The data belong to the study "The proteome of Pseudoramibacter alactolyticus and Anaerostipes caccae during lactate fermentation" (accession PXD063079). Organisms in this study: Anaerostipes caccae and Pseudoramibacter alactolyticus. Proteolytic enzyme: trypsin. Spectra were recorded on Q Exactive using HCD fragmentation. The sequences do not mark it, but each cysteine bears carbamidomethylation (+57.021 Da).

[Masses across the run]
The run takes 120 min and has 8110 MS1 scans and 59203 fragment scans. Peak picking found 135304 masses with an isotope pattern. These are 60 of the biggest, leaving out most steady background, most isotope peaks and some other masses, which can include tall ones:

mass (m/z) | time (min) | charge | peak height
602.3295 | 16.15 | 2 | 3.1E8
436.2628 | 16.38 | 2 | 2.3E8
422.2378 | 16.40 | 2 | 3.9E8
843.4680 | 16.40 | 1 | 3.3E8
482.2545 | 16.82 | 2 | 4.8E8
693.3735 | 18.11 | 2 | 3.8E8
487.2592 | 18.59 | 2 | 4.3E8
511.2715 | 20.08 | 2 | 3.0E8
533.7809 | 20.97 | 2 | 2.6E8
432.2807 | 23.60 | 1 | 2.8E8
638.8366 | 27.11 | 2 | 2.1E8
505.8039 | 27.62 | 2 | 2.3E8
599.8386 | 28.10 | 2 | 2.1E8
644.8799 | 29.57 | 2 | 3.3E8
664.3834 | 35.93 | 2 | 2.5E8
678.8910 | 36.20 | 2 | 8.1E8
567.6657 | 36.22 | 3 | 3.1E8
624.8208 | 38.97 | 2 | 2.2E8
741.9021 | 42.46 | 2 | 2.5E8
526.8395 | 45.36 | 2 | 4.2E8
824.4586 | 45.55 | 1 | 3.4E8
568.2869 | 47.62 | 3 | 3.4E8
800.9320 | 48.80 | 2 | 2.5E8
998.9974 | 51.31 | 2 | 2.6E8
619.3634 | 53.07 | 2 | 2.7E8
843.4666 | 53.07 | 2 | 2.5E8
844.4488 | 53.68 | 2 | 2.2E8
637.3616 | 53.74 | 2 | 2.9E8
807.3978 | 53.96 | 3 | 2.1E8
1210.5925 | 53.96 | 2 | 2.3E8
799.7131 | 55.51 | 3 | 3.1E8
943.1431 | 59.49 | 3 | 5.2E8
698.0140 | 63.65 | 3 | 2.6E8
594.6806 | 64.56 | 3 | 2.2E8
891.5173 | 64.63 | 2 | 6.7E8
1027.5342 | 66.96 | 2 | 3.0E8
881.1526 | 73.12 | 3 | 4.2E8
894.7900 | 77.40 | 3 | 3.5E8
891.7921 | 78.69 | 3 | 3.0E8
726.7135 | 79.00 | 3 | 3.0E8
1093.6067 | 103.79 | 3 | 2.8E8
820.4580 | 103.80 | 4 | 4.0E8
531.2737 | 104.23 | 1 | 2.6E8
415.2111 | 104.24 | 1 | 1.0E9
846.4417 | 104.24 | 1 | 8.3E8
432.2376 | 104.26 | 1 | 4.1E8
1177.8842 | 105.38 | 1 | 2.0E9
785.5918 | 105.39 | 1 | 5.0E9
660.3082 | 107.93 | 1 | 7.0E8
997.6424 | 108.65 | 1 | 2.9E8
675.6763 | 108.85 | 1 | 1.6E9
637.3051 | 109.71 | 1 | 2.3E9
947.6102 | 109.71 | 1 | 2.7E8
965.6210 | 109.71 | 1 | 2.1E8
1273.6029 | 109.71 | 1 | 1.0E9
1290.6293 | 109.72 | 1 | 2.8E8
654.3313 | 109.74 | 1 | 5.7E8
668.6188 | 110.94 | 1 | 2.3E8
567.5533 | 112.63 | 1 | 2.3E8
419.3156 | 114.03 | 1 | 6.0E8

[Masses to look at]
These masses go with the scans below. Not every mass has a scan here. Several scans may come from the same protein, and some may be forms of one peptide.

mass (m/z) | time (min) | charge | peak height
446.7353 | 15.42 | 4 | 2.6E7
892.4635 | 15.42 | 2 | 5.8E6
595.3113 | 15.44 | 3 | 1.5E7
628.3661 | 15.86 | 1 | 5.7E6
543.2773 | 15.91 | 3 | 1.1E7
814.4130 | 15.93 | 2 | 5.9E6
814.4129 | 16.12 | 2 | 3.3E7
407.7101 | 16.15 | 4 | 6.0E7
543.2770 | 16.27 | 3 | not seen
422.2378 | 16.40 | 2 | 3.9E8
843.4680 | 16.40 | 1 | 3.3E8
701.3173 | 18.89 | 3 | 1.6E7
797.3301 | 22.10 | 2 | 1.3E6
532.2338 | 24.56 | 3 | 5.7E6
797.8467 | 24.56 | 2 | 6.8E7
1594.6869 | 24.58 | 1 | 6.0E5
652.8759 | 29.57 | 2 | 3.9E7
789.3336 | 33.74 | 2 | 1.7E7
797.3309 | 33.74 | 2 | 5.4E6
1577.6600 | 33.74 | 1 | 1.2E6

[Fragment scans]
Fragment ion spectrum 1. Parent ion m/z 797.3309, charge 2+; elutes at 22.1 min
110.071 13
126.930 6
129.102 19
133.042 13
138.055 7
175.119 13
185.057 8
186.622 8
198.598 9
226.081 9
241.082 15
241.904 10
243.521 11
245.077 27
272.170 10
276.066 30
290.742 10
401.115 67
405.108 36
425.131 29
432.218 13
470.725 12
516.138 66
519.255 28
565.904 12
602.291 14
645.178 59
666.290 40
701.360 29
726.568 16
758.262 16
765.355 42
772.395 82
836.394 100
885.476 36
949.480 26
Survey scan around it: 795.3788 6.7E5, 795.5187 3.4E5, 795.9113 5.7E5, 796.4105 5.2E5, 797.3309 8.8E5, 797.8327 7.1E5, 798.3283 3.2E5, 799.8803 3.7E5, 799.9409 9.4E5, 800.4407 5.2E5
Top candidate: [-17.0265]-QECDEIAVM[+15.9949]SQER
Probability: 0.99
Ion assignments:
836.394  y7
772.395  y7-CH4SO
401.115  b3
516.138  b4
645.178  b5
765.355  y6
666.290  y5
885.476  y8-CH4SO
405.108  internal-ECD
276.066  internal-CD
701.360  y6-CH4SO
519.255  y4
245.077  internal-DE
949.480  y8
758.262  b6
241.082  b2
602.291  y5-CH4SO
175.119  y1
432.218  y3
133.042  imm C(cam)

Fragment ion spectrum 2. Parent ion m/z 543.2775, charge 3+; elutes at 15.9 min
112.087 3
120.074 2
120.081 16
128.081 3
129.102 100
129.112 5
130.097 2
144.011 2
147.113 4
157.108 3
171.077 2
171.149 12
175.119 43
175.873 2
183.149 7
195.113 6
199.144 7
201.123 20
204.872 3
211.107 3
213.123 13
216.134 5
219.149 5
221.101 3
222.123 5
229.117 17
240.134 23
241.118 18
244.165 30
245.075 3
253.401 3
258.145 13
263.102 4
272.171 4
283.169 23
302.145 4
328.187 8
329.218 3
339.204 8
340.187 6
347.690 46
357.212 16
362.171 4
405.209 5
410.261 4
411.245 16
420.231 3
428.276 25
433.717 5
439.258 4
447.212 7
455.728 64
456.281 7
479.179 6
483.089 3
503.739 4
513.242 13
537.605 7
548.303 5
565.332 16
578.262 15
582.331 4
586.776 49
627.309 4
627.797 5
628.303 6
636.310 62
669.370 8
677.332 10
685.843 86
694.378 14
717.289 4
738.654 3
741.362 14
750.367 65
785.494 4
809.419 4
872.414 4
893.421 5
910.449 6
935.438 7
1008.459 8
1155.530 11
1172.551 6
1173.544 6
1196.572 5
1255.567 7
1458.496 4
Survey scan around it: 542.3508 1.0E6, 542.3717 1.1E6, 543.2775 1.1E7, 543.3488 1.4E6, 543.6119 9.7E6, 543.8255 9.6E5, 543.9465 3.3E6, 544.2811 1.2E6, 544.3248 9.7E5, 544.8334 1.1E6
Top candidate: KEVVFDTDEHPRR
Probability: 0.99
Ion assignments:
685.843  y11²⁺
750.367  y12²⁺
455.728  y7²⁺
636.310  y10²⁺
586.776  y9²⁺
347.690  y5²⁺
175.119  y1
428.276  y3
283.169  y4²⁺
240.134  b2-H2O
201.123  internal-EV-CO
241.118  b2-NH3
229.117  internal-EV
565.332  y4
357.212  b3
411.245  y3-NH3
120.081  imm F
578.262  y9-NH3²⁺
741.362  y12-H2O²⁺
694.378  y5
258.145  b2
513.242  y8²⁺
171.149  internal-VV-CO
677.332  y11-NH3²⁺
339.204  b3-H2O
328.187  internal-EVV
447.212  y7-NH3²⁺
199.144  internal-VV
537.605  p-NH3³⁺
456.281  b4
340.187  b3-NH3
628.303  y10-NH3²⁺+i
479.179  internal-FDTD
1173.544  y9+i
1172.551  y9
910.449  y7
129.112  imm R
893.421  y7-NH3
548.303  y4-NH3
405.209  y6²⁺
627.797  y10-NH3²⁺
627.309  y10-H2O²⁺
362.171  internal-VFD
439.258  b4-NH3
410.261  y3-H2O
263.102  internal-FD
211.107  internal-EV-H2O
245.075  internal-DE
157.108  y1-H2O
329.218  a3
112.087  imm R-NH3

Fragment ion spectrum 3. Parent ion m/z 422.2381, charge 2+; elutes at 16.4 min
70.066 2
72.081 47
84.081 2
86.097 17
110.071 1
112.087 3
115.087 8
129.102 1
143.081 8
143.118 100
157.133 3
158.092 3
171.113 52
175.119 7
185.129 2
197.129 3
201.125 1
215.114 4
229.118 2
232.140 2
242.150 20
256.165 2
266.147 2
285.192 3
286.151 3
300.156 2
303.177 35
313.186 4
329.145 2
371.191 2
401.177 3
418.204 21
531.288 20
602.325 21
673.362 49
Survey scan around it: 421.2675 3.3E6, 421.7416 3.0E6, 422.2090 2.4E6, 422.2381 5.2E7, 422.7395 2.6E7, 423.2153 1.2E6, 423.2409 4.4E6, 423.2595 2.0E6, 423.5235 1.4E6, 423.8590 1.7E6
Top candidate: AVAAIDAGR
Probability: 0.99
Ion assignments:
143.118  a2
171.113  b2
673.362  y7
72.081  imm V
303.177  y3
602.325  y6
418.204  y4
531.288  y5
242.150  b3
86.097  imm L/I
115.087  internal-AA-CO
143.081  internal-AA
175.119  y1
215.114  y2-NH3
313.186  b4
158.092  y1-NH3
285.192  a4
286.151  y3-NH3
401.177  y4-NH3
112.087  imm R-NH3
157.133  internal-AI-CO
232.140  y2
185.129  internal-AI
266.147  y5²⁺
229.118  internal-ID
371.191  internal-AAID
300.156  internal-AID
256.165  internal-AAI
201.125  internal-ID-CO

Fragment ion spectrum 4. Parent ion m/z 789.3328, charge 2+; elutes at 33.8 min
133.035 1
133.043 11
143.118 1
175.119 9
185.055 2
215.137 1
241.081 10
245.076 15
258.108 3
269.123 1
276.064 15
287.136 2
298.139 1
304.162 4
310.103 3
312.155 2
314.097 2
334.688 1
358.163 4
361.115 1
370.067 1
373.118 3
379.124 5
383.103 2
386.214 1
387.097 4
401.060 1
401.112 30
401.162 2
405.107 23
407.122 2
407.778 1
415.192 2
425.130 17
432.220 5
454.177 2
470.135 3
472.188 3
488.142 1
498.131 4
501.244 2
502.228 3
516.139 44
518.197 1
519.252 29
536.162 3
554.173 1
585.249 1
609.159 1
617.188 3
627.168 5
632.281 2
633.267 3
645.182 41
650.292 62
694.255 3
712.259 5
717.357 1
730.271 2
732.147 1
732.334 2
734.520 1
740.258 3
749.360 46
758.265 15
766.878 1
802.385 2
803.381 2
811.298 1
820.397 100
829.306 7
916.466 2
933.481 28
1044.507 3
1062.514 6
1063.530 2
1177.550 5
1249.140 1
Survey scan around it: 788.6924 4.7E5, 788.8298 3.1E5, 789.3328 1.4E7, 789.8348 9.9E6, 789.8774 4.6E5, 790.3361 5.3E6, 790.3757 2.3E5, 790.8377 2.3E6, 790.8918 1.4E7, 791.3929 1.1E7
Compared with scan 1, this peptide measures about 16.00 Da lighter. Shared peaks include scan 1's b2, b3, b4, b5, b6, y1, y3 and y4. Shifted by that mass: scan 1's y5 to 650.292, y6 to 749.360, y7 to 820.397, y8 to 933.481.
Top candidate: [-17.0265]-QECDEIAVMSQER
Probability: 0.99
Ion assignments:
820.397  y7
650.292  y5
749.360  y6
516.139  b4
645.182  b5
401.112  b3
519.252  y4
933.481  y8
405.107  internal-ECD
245.076  internal-DE
758.265  b6
276.064  internal-CD
133.043  imm C(cam)
241.081  b2
175.119  y1
829.306  b7
1062.514  y9
1177.550  y10
432.220  y3
627.168  b5-H2O
304.162  y2
358.163  internal-DEI
387.097  internal-ECD-H2O
498.131  b4-H2O
617.188  a5
740.258  b6-H2O
633.267  y5-NH3
258.108  internal-QE
373.118  a3
502.228  y4-NH3
1044.507  y9-H2O
632.281  y5-H2O
732.334  y6-NH3
383.103  b3-H2O
802.385  y7-H2O
730.271  a6
501.244  y4-H2O
287.136  y2-NH3
415.192  y3-NH3
811.298  b7-H2O
488.142  a4

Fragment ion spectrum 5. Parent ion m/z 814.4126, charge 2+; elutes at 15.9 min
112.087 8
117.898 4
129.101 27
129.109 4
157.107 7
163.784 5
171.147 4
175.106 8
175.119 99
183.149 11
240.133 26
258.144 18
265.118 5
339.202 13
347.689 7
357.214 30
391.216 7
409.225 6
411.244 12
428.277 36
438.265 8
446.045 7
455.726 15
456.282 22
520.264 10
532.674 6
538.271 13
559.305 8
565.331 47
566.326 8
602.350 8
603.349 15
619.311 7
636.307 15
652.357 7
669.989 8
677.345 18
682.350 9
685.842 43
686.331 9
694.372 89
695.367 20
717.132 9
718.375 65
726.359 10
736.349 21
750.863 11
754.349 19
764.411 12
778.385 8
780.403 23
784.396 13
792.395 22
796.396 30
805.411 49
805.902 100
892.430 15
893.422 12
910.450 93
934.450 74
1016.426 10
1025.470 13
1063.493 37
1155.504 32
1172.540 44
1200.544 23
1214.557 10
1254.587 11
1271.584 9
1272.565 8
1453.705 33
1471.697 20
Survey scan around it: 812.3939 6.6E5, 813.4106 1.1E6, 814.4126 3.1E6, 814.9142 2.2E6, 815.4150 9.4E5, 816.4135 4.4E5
Same neutral mass as scan 2, at another charge and at about the same time. The peaks in common include scan 2's y3, y4, y5, y7, y7²⁺, y9, y10²⁺ and y11²⁺.
Top candidate: KEVVFDTDEHPRR
Probability: 0.99
Ion assignments:
805.902  p-NH3²⁺
175.119  y1
910.450  y7
694.372  y5
934.450  b8
718.375  b6
805.411  p-H2O²⁺
565.331  y4
1172.540  y9
685.842  y11²⁺
1063.493  b9
428.277  y3
1453.705  b12
1155.504  y9-NH3
357.214  b3
240.133  b2-H2O
1200.544  b10
456.282  b4
258.144  b2
677.345  y5-NH3
455.726  y7²⁺
892.430  y7-H2O
603.349  b5
636.307  y10²⁺
1025.470  y8
339.202  b3-H2O
893.422  y7-NH3
411.244  y3-NH3
1254.587  y10-NH3
520.264  internal-EHPR
112.087  imm R-NH3
438.265  b4-H2O
157.107  y1-H2O

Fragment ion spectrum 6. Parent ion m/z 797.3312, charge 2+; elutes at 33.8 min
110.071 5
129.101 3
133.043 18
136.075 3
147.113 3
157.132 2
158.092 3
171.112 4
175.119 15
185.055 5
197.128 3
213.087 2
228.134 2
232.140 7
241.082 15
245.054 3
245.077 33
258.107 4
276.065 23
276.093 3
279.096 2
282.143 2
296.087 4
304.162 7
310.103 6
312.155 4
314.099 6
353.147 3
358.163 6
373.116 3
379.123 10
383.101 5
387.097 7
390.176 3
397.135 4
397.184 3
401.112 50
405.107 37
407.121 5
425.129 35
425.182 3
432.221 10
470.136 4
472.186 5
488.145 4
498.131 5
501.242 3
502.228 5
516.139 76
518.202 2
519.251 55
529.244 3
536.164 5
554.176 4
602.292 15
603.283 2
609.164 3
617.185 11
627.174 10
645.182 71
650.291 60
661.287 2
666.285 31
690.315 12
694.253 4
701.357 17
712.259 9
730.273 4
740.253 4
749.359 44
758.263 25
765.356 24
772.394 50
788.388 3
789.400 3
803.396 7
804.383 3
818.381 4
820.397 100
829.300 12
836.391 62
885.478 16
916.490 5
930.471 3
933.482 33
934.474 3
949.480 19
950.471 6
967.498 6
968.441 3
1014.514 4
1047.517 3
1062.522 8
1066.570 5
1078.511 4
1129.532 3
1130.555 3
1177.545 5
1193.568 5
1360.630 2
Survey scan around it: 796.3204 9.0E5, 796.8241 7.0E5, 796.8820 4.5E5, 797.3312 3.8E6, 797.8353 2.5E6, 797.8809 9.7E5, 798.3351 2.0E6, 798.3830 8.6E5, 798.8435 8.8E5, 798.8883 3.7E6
The same precursor as scan 1, but 12 min later. Recurring here: scan 1's b6, y1, y3, y4, y5, y6, y7 and y8.
Top candidate: [-17.0265]-QECDEIAVM[+15.9949]SQER
Probability: 0.99
Ion assignments:
516.139  b4
645.182  b5
836.391  y7
519.251  y4
772.394  y7-CH4SO
401.112  b3
405.107  internal-ECD
245.077  internal-DE
666.285  y5
758.263  b6
765.356  y6
276.065  internal-CD
949.480  y8
133.043  imm C(cam)
701.357  y6-CH4SO
885.478  y8-CH4SO
602.292  y5-CH4SO
175.119  y1
241.082  b2
829.300  b7
617.185  a5
432.221  y3
627.174  b5-H2O
304.162  y2
387.097  internal-ECD-H2O
358.163  internal-DEI
498.131  b4-H2O
502.228  y4-NH3
383.101  b3-H2O
1078.511  y9
730.273  a6
740.253  b6-H2O
818.381  y7-H2O
1014.514  y9-CH4SO
488.145  a4
258.107  internal-QE
171.112  internal-AV
373.116  a3
158.092  y1-NH3
501.242  y4-H2O
213.087  a2

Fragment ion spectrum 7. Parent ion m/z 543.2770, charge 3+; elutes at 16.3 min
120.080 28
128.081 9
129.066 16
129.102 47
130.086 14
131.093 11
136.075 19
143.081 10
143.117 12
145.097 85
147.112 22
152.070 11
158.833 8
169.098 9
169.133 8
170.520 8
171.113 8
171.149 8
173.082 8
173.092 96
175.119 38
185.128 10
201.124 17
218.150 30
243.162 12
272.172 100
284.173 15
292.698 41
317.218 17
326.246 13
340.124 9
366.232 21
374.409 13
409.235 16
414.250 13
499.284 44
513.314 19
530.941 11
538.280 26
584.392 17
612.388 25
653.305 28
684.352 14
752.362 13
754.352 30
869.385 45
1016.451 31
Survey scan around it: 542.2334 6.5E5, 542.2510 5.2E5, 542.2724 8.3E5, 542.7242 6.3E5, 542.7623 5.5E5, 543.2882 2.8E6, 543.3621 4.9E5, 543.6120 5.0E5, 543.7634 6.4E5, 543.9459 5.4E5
Top candidate: RKEVVFDTDEHPR
Probability: 0.99
Ion assignments:
272.172  y2
869.385  y7
175.119  y1
1016.451  y8
754.352  y6
120.080  imm F
653.305  y5
538.280  y4
612.388  b5
513.314  b4
584.392  a5
409.235  y3
414.250  b3

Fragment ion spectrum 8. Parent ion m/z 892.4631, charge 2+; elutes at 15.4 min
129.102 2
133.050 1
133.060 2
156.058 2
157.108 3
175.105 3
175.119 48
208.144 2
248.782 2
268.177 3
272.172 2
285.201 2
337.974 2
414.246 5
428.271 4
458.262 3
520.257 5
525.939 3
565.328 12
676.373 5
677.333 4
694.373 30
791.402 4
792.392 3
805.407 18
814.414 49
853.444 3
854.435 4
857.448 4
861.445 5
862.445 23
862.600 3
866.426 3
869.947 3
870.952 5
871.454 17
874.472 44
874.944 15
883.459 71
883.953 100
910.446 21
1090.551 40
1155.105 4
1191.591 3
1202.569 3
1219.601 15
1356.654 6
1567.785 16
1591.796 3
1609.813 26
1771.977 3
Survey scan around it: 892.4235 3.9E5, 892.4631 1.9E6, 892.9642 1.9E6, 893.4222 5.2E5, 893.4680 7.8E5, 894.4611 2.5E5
Relative to scan 2, this peptide measures about 156.10 Da heavier. Shared peaks include scan 2's y1, y3, y4, y5 and y7. Moved by the same mass: that scan's b2 to 414.246 (b3 here).
Top candidate: RKEVVFDTDEHPRR
Probability: 0.99
Ion assignments:
883.953  p-NH3²⁺
883.459  p-H2O²⁺
814.414  y13²⁺
175.119  y1
874.472  b7
1090.551  b9
694.373  y5
1609.813  b13
910.446  y7
805.407  b13²⁺
1219.601  b10
565.328  y4
1356.654  b11
414.246  b3
857.448  b7-NH3
677.333  y11-NH3²⁺
428.271  y3
1191.591  a10
1591.796  b13-H2O
157.108  y1-H2O
1202.569  b10-NH3
268.177  b2-NH3
285.201  b2

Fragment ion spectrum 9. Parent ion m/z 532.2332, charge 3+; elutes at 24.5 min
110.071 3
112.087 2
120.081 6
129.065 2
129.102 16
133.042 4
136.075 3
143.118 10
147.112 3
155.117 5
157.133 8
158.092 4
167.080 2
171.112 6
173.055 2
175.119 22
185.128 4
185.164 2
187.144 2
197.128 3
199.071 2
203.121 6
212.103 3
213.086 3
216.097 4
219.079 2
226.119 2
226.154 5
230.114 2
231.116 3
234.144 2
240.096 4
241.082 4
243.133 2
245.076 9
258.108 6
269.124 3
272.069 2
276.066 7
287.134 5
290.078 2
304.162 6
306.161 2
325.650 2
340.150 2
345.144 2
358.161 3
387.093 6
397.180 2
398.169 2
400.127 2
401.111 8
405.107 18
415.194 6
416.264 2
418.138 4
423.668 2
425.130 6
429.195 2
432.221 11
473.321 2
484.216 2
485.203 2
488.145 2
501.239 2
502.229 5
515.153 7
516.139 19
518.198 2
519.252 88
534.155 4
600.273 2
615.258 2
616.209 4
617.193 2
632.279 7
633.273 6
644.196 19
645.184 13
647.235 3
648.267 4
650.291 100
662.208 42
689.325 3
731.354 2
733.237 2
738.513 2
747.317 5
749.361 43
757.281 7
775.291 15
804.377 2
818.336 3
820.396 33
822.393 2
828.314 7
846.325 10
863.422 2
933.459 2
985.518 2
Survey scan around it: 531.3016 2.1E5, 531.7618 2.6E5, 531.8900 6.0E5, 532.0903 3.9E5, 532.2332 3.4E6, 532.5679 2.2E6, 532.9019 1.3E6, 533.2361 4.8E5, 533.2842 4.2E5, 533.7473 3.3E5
Compared with scan 4, this peptide measures about 17.03 Da heavier. Recurring here: that scan's y1, y2, y3, y4, y5, y6 and y7. Moved by the same mass: scan 4's b2 to 258.108, b3 to 418.138, b5 to 662.208, b6 to 775.291, b7 to 846.325.
Top candidate: QECDEIAVMSQER
Probability: 0.99
Ion assignments:
650.291  y5
519.252  y4
749.361  y6
662.208  b5
820.396  y7
175.119  y1
644.196  b5-H2O
516.139  b4-NH3
405.107  internal-ECD
775.291  b6
645.184  b5-NH3
432.221  y3
143.118  internal-AV-CO
846.325  b7
245.076  internal-DE
157.133  internal-IA-CO
401.111  b3-NH3
757.281  b6-H2O
515.153  b4-H2O
276.066  internal-CD
632.279  y5-H2O
828.314  b7-H2O
258.108  b2
304.162  y2
387.093  internal-ECD-H2O
171.112  internal-AV
415.194  y3-NH3
203.121  internal-VM-CO
502.229  y4-NH3
287.134  y2-NH3
241.082  b2-NH3
185.128  internal-IA
418.138  b3
133.042  imm C(cam)
216.097  internal-SQ
158.092  y1-NH3
240.096  b2-H2O
358.161  internal-DEI
231.116  internal-VM
818.336  a7
731.354  y6-H2O
325.650  y5²⁺
272.069  internal-EC-H2O
230.114  a2
400.127  b3-H2O
243.133  internal-EI
429.195  internal-DEIA
112.087  imm R-NH3
501.239  y4-H2O
290.078  internal-EC
340.150  internal-DEI-H2O
219.079  internal-MS

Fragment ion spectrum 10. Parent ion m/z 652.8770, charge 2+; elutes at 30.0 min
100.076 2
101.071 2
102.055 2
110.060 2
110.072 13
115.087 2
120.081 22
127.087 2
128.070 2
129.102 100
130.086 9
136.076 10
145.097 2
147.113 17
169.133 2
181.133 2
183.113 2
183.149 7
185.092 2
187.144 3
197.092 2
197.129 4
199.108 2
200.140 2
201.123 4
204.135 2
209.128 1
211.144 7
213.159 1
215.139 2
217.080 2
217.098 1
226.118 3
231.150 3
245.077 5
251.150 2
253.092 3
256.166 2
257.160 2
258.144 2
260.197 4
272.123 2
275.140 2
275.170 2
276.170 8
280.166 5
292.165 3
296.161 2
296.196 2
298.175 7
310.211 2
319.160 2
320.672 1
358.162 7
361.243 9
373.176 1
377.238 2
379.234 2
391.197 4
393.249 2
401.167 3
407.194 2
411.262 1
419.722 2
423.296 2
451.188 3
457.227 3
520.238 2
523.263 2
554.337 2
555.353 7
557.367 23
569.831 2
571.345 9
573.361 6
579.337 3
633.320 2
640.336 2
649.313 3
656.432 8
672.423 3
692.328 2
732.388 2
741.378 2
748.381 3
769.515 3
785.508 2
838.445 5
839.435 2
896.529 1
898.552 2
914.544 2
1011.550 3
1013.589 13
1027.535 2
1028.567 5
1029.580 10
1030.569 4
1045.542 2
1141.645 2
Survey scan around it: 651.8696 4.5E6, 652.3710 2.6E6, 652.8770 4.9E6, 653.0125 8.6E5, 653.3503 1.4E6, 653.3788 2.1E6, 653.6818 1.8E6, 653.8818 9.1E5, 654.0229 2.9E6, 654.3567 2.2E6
Top candidate: FKDEIVP[+15.9949]VTIK
Probability: 0.70
Ion assignments:
129.102  y1-H2O
120.081  imm F
147.113  y1
1029.580  y9
130.086  y1-NH3
361.243  y3
276.170  b2
555.353  y5-H2O
358.162  internal-DEI
573.361  y5
260.197  y2
391.197  b3
579.337  y10²⁺
672.423  y6
457.227  internal-DEIV
732.388  b6
914.544  y8
520.238  b4
785.508  y7
633.320  b5
102.055  imm E
1045.542  b9
1027.535  b9-H2O
896.529  y8-H2O

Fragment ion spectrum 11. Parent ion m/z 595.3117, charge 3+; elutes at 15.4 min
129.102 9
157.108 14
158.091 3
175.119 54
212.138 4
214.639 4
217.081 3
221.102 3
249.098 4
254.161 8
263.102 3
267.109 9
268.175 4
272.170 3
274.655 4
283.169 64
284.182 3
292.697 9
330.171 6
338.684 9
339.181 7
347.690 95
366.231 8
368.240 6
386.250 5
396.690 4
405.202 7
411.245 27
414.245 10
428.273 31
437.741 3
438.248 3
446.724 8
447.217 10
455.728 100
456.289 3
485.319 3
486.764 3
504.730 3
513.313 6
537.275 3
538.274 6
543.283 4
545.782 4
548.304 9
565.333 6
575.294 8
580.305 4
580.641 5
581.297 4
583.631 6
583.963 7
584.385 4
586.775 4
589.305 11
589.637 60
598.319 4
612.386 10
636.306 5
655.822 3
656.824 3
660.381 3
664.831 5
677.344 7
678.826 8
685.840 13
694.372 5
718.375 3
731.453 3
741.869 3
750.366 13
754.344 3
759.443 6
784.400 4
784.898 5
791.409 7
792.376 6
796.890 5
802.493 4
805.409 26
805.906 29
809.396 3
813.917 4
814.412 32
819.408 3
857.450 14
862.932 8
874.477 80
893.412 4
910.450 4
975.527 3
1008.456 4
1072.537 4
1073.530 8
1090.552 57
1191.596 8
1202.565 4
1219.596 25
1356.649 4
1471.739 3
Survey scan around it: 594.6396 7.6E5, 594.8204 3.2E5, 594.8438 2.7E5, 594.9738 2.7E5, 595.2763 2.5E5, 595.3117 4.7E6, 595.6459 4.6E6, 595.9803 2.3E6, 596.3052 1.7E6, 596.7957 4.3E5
Same neutral mass as scan 8, in a different charge state and at about the same time. Shared peaks include scan 8's b11, b13²⁺, y1, y3, y4, y5, y7 and y13²⁺.
Top candidate: RKEVVFDTDEHPRR
Probability: 0.99
Ion assignments:
455.728  y7²⁺
347.690  y5²⁺
874.477  b7
283.169  y4²⁺
589.637  p-NH3³⁺
1090.552  b9
175.119  y1
814.412  y13²⁺
428.273  y3
805.906  y13-NH3²⁺
411.245  y3-NH3
805.409  b13²⁺
1219.596  b10
157.108  y1-H2O
857.450  b7-NH3
750.366  y12²⁺
685.840  y11²⁺
589.305  p-H2O³⁺
612.386  b5
447.217  y7-NH3²⁺
414.245  b3
548.304  y4-NH3
338.684  y5-H2O²⁺
267.109  internal-EH
1073.530  b9-NH3
446.724  y7-H2O²⁺
678.826  b11²⁺
254.161  internal-PR
1191.596  a10
677.344  y5-NH3
339.181  y5-NH3²⁺
405.202  y6²⁺
565.333  y4
759.443  b6
513.313  b4
792.376  y6-NH3
796.890  b13-NH3²⁺
694.372  y5
386.250  a3
636.306  y10²⁺
274.655  y4-NH3²⁺
268.175  b2-NH3
910.450  y7
586.775  y9²⁺
396.690  y6-NH3²⁺
249.098  internal-EH-H2O
214.639  y3²⁺
545.782  b9²⁺
1202.565  b10-NH3
893.412  y7-NH3
1008.456  y8-NH3
1356.649  b11
1072.537  b9-H2O
584.385  a5
437.741  b7²⁺
809.396  y6
158.091  y1-NH3
731.453  a6
504.730  y8-NH3²⁺
537.275  b9-NH3²⁺
485.319  a4
975.527  b8
263.102  internal-FD
217.081  internal-DT

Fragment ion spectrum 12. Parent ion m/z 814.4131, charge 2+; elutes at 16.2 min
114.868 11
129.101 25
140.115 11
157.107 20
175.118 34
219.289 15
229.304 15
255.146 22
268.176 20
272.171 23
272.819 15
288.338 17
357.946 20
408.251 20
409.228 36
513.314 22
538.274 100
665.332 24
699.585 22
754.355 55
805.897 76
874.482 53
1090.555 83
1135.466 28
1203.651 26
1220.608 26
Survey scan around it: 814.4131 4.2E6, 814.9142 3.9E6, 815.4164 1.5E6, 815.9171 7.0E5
The same neutral mass as scan 7, at another charge and at about the same time. Recurring here: scan 7's b4, y1, y2, y3, y4 and y6.
Top candidate: RKEVVFDTDEHPR
Probability: 0.99
Ion assignments:
538.274  y4
1090.555  b9
805.897  p-NH3²⁺
754.355  y6
874.482  b7
409.228  y3
175.118  y1
272.171  y2
513.314  b4
255.146  y2-NH3
157.107  y1-H2O
268.176  b2-NH3

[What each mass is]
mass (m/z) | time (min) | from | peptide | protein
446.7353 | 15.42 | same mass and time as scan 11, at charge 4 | RKEVVFDTDEHPRR | Acetyl-CoA acetyltransferase (E6MHW2)
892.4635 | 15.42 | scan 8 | RKEVVFDTDEHPRR | Acetyl-CoA acetyltransferase (E6MHW2)
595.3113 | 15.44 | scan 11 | RKEVVFDTDEHPRR | Acetyl-CoA acetyltransferase (E6MHW2)
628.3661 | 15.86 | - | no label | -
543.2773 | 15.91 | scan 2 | KEVVFDTDEHPRR | Acetyl-CoA acetyltransferase (E6MHW2)
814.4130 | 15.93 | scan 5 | KEVVFDTDEHPRR | Acetyl-CoA acetyltransferase (E6MHW2)
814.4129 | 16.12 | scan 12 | RKEVVFDTDEHPR | Acetyl-CoA acetyltransferase (E6MHW2)
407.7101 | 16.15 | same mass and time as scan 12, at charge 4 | RKEVVFDTDEHPR | Acetyl-CoA acetyltransferase (E6MHW2)
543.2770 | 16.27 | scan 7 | RKEVVFDTDEHPR | Acetyl-CoA acetyltransferase (E6MHW2)
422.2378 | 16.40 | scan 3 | AVAAIDAGR | Acetyl-CoA acetyltransferase (E6MHW2)
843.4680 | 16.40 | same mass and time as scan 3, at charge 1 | AVAAIDAGR | Acetyl-CoA acetyltransferase (E6MHW2)
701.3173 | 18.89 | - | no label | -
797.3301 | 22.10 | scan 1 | [-17.0265]-QECDEIAVM[+15.9949]SQER | Acetyl-CoA acetyltransferase (E6MHW2)
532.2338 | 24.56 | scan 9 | QECDEIAVMSQER | Acetyl-CoA acetyltransferase (E6MHW2)
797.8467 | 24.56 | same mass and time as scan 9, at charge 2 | QECDEIAVMSQER | Acetyl-CoA acetyltransferase (E6MHW2)
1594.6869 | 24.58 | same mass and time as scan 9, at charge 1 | QECDEIAVMSQER | Acetyl-CoA acetyltransferase (E6MHW2)
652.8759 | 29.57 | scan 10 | FKDEIVP[+15.9949]VTIK (uncertain) | Acetyl-CoA acetyltransferase (E6MHW2), if the peptide is right
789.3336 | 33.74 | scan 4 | [-17.0265]-QECDEIAVMSQER | Acetyl-CoA acetyltransferase (E6MHW2)
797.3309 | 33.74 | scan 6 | [-17.0265]-QECDEIAVM[+15.9949]SQER | Acetyl-CoA acetyltransferase (E6MHW2)
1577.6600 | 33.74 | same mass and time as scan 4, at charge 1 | [-17.0265]-QECDEIAVMSQER | Acetyl-CoA acetyltransferase (E6MHW2)

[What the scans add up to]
- Scans 1, 2, 3, 4, 5, 6, 7, 8, 9, 11 and 12: 5 peptides of Acetyl-CoA acetyltransferase (HMP0721_1667, E6MHW2). These scans cover residues 179-200 and 214-227 of its 399 residues. Scan 10 may belong here too.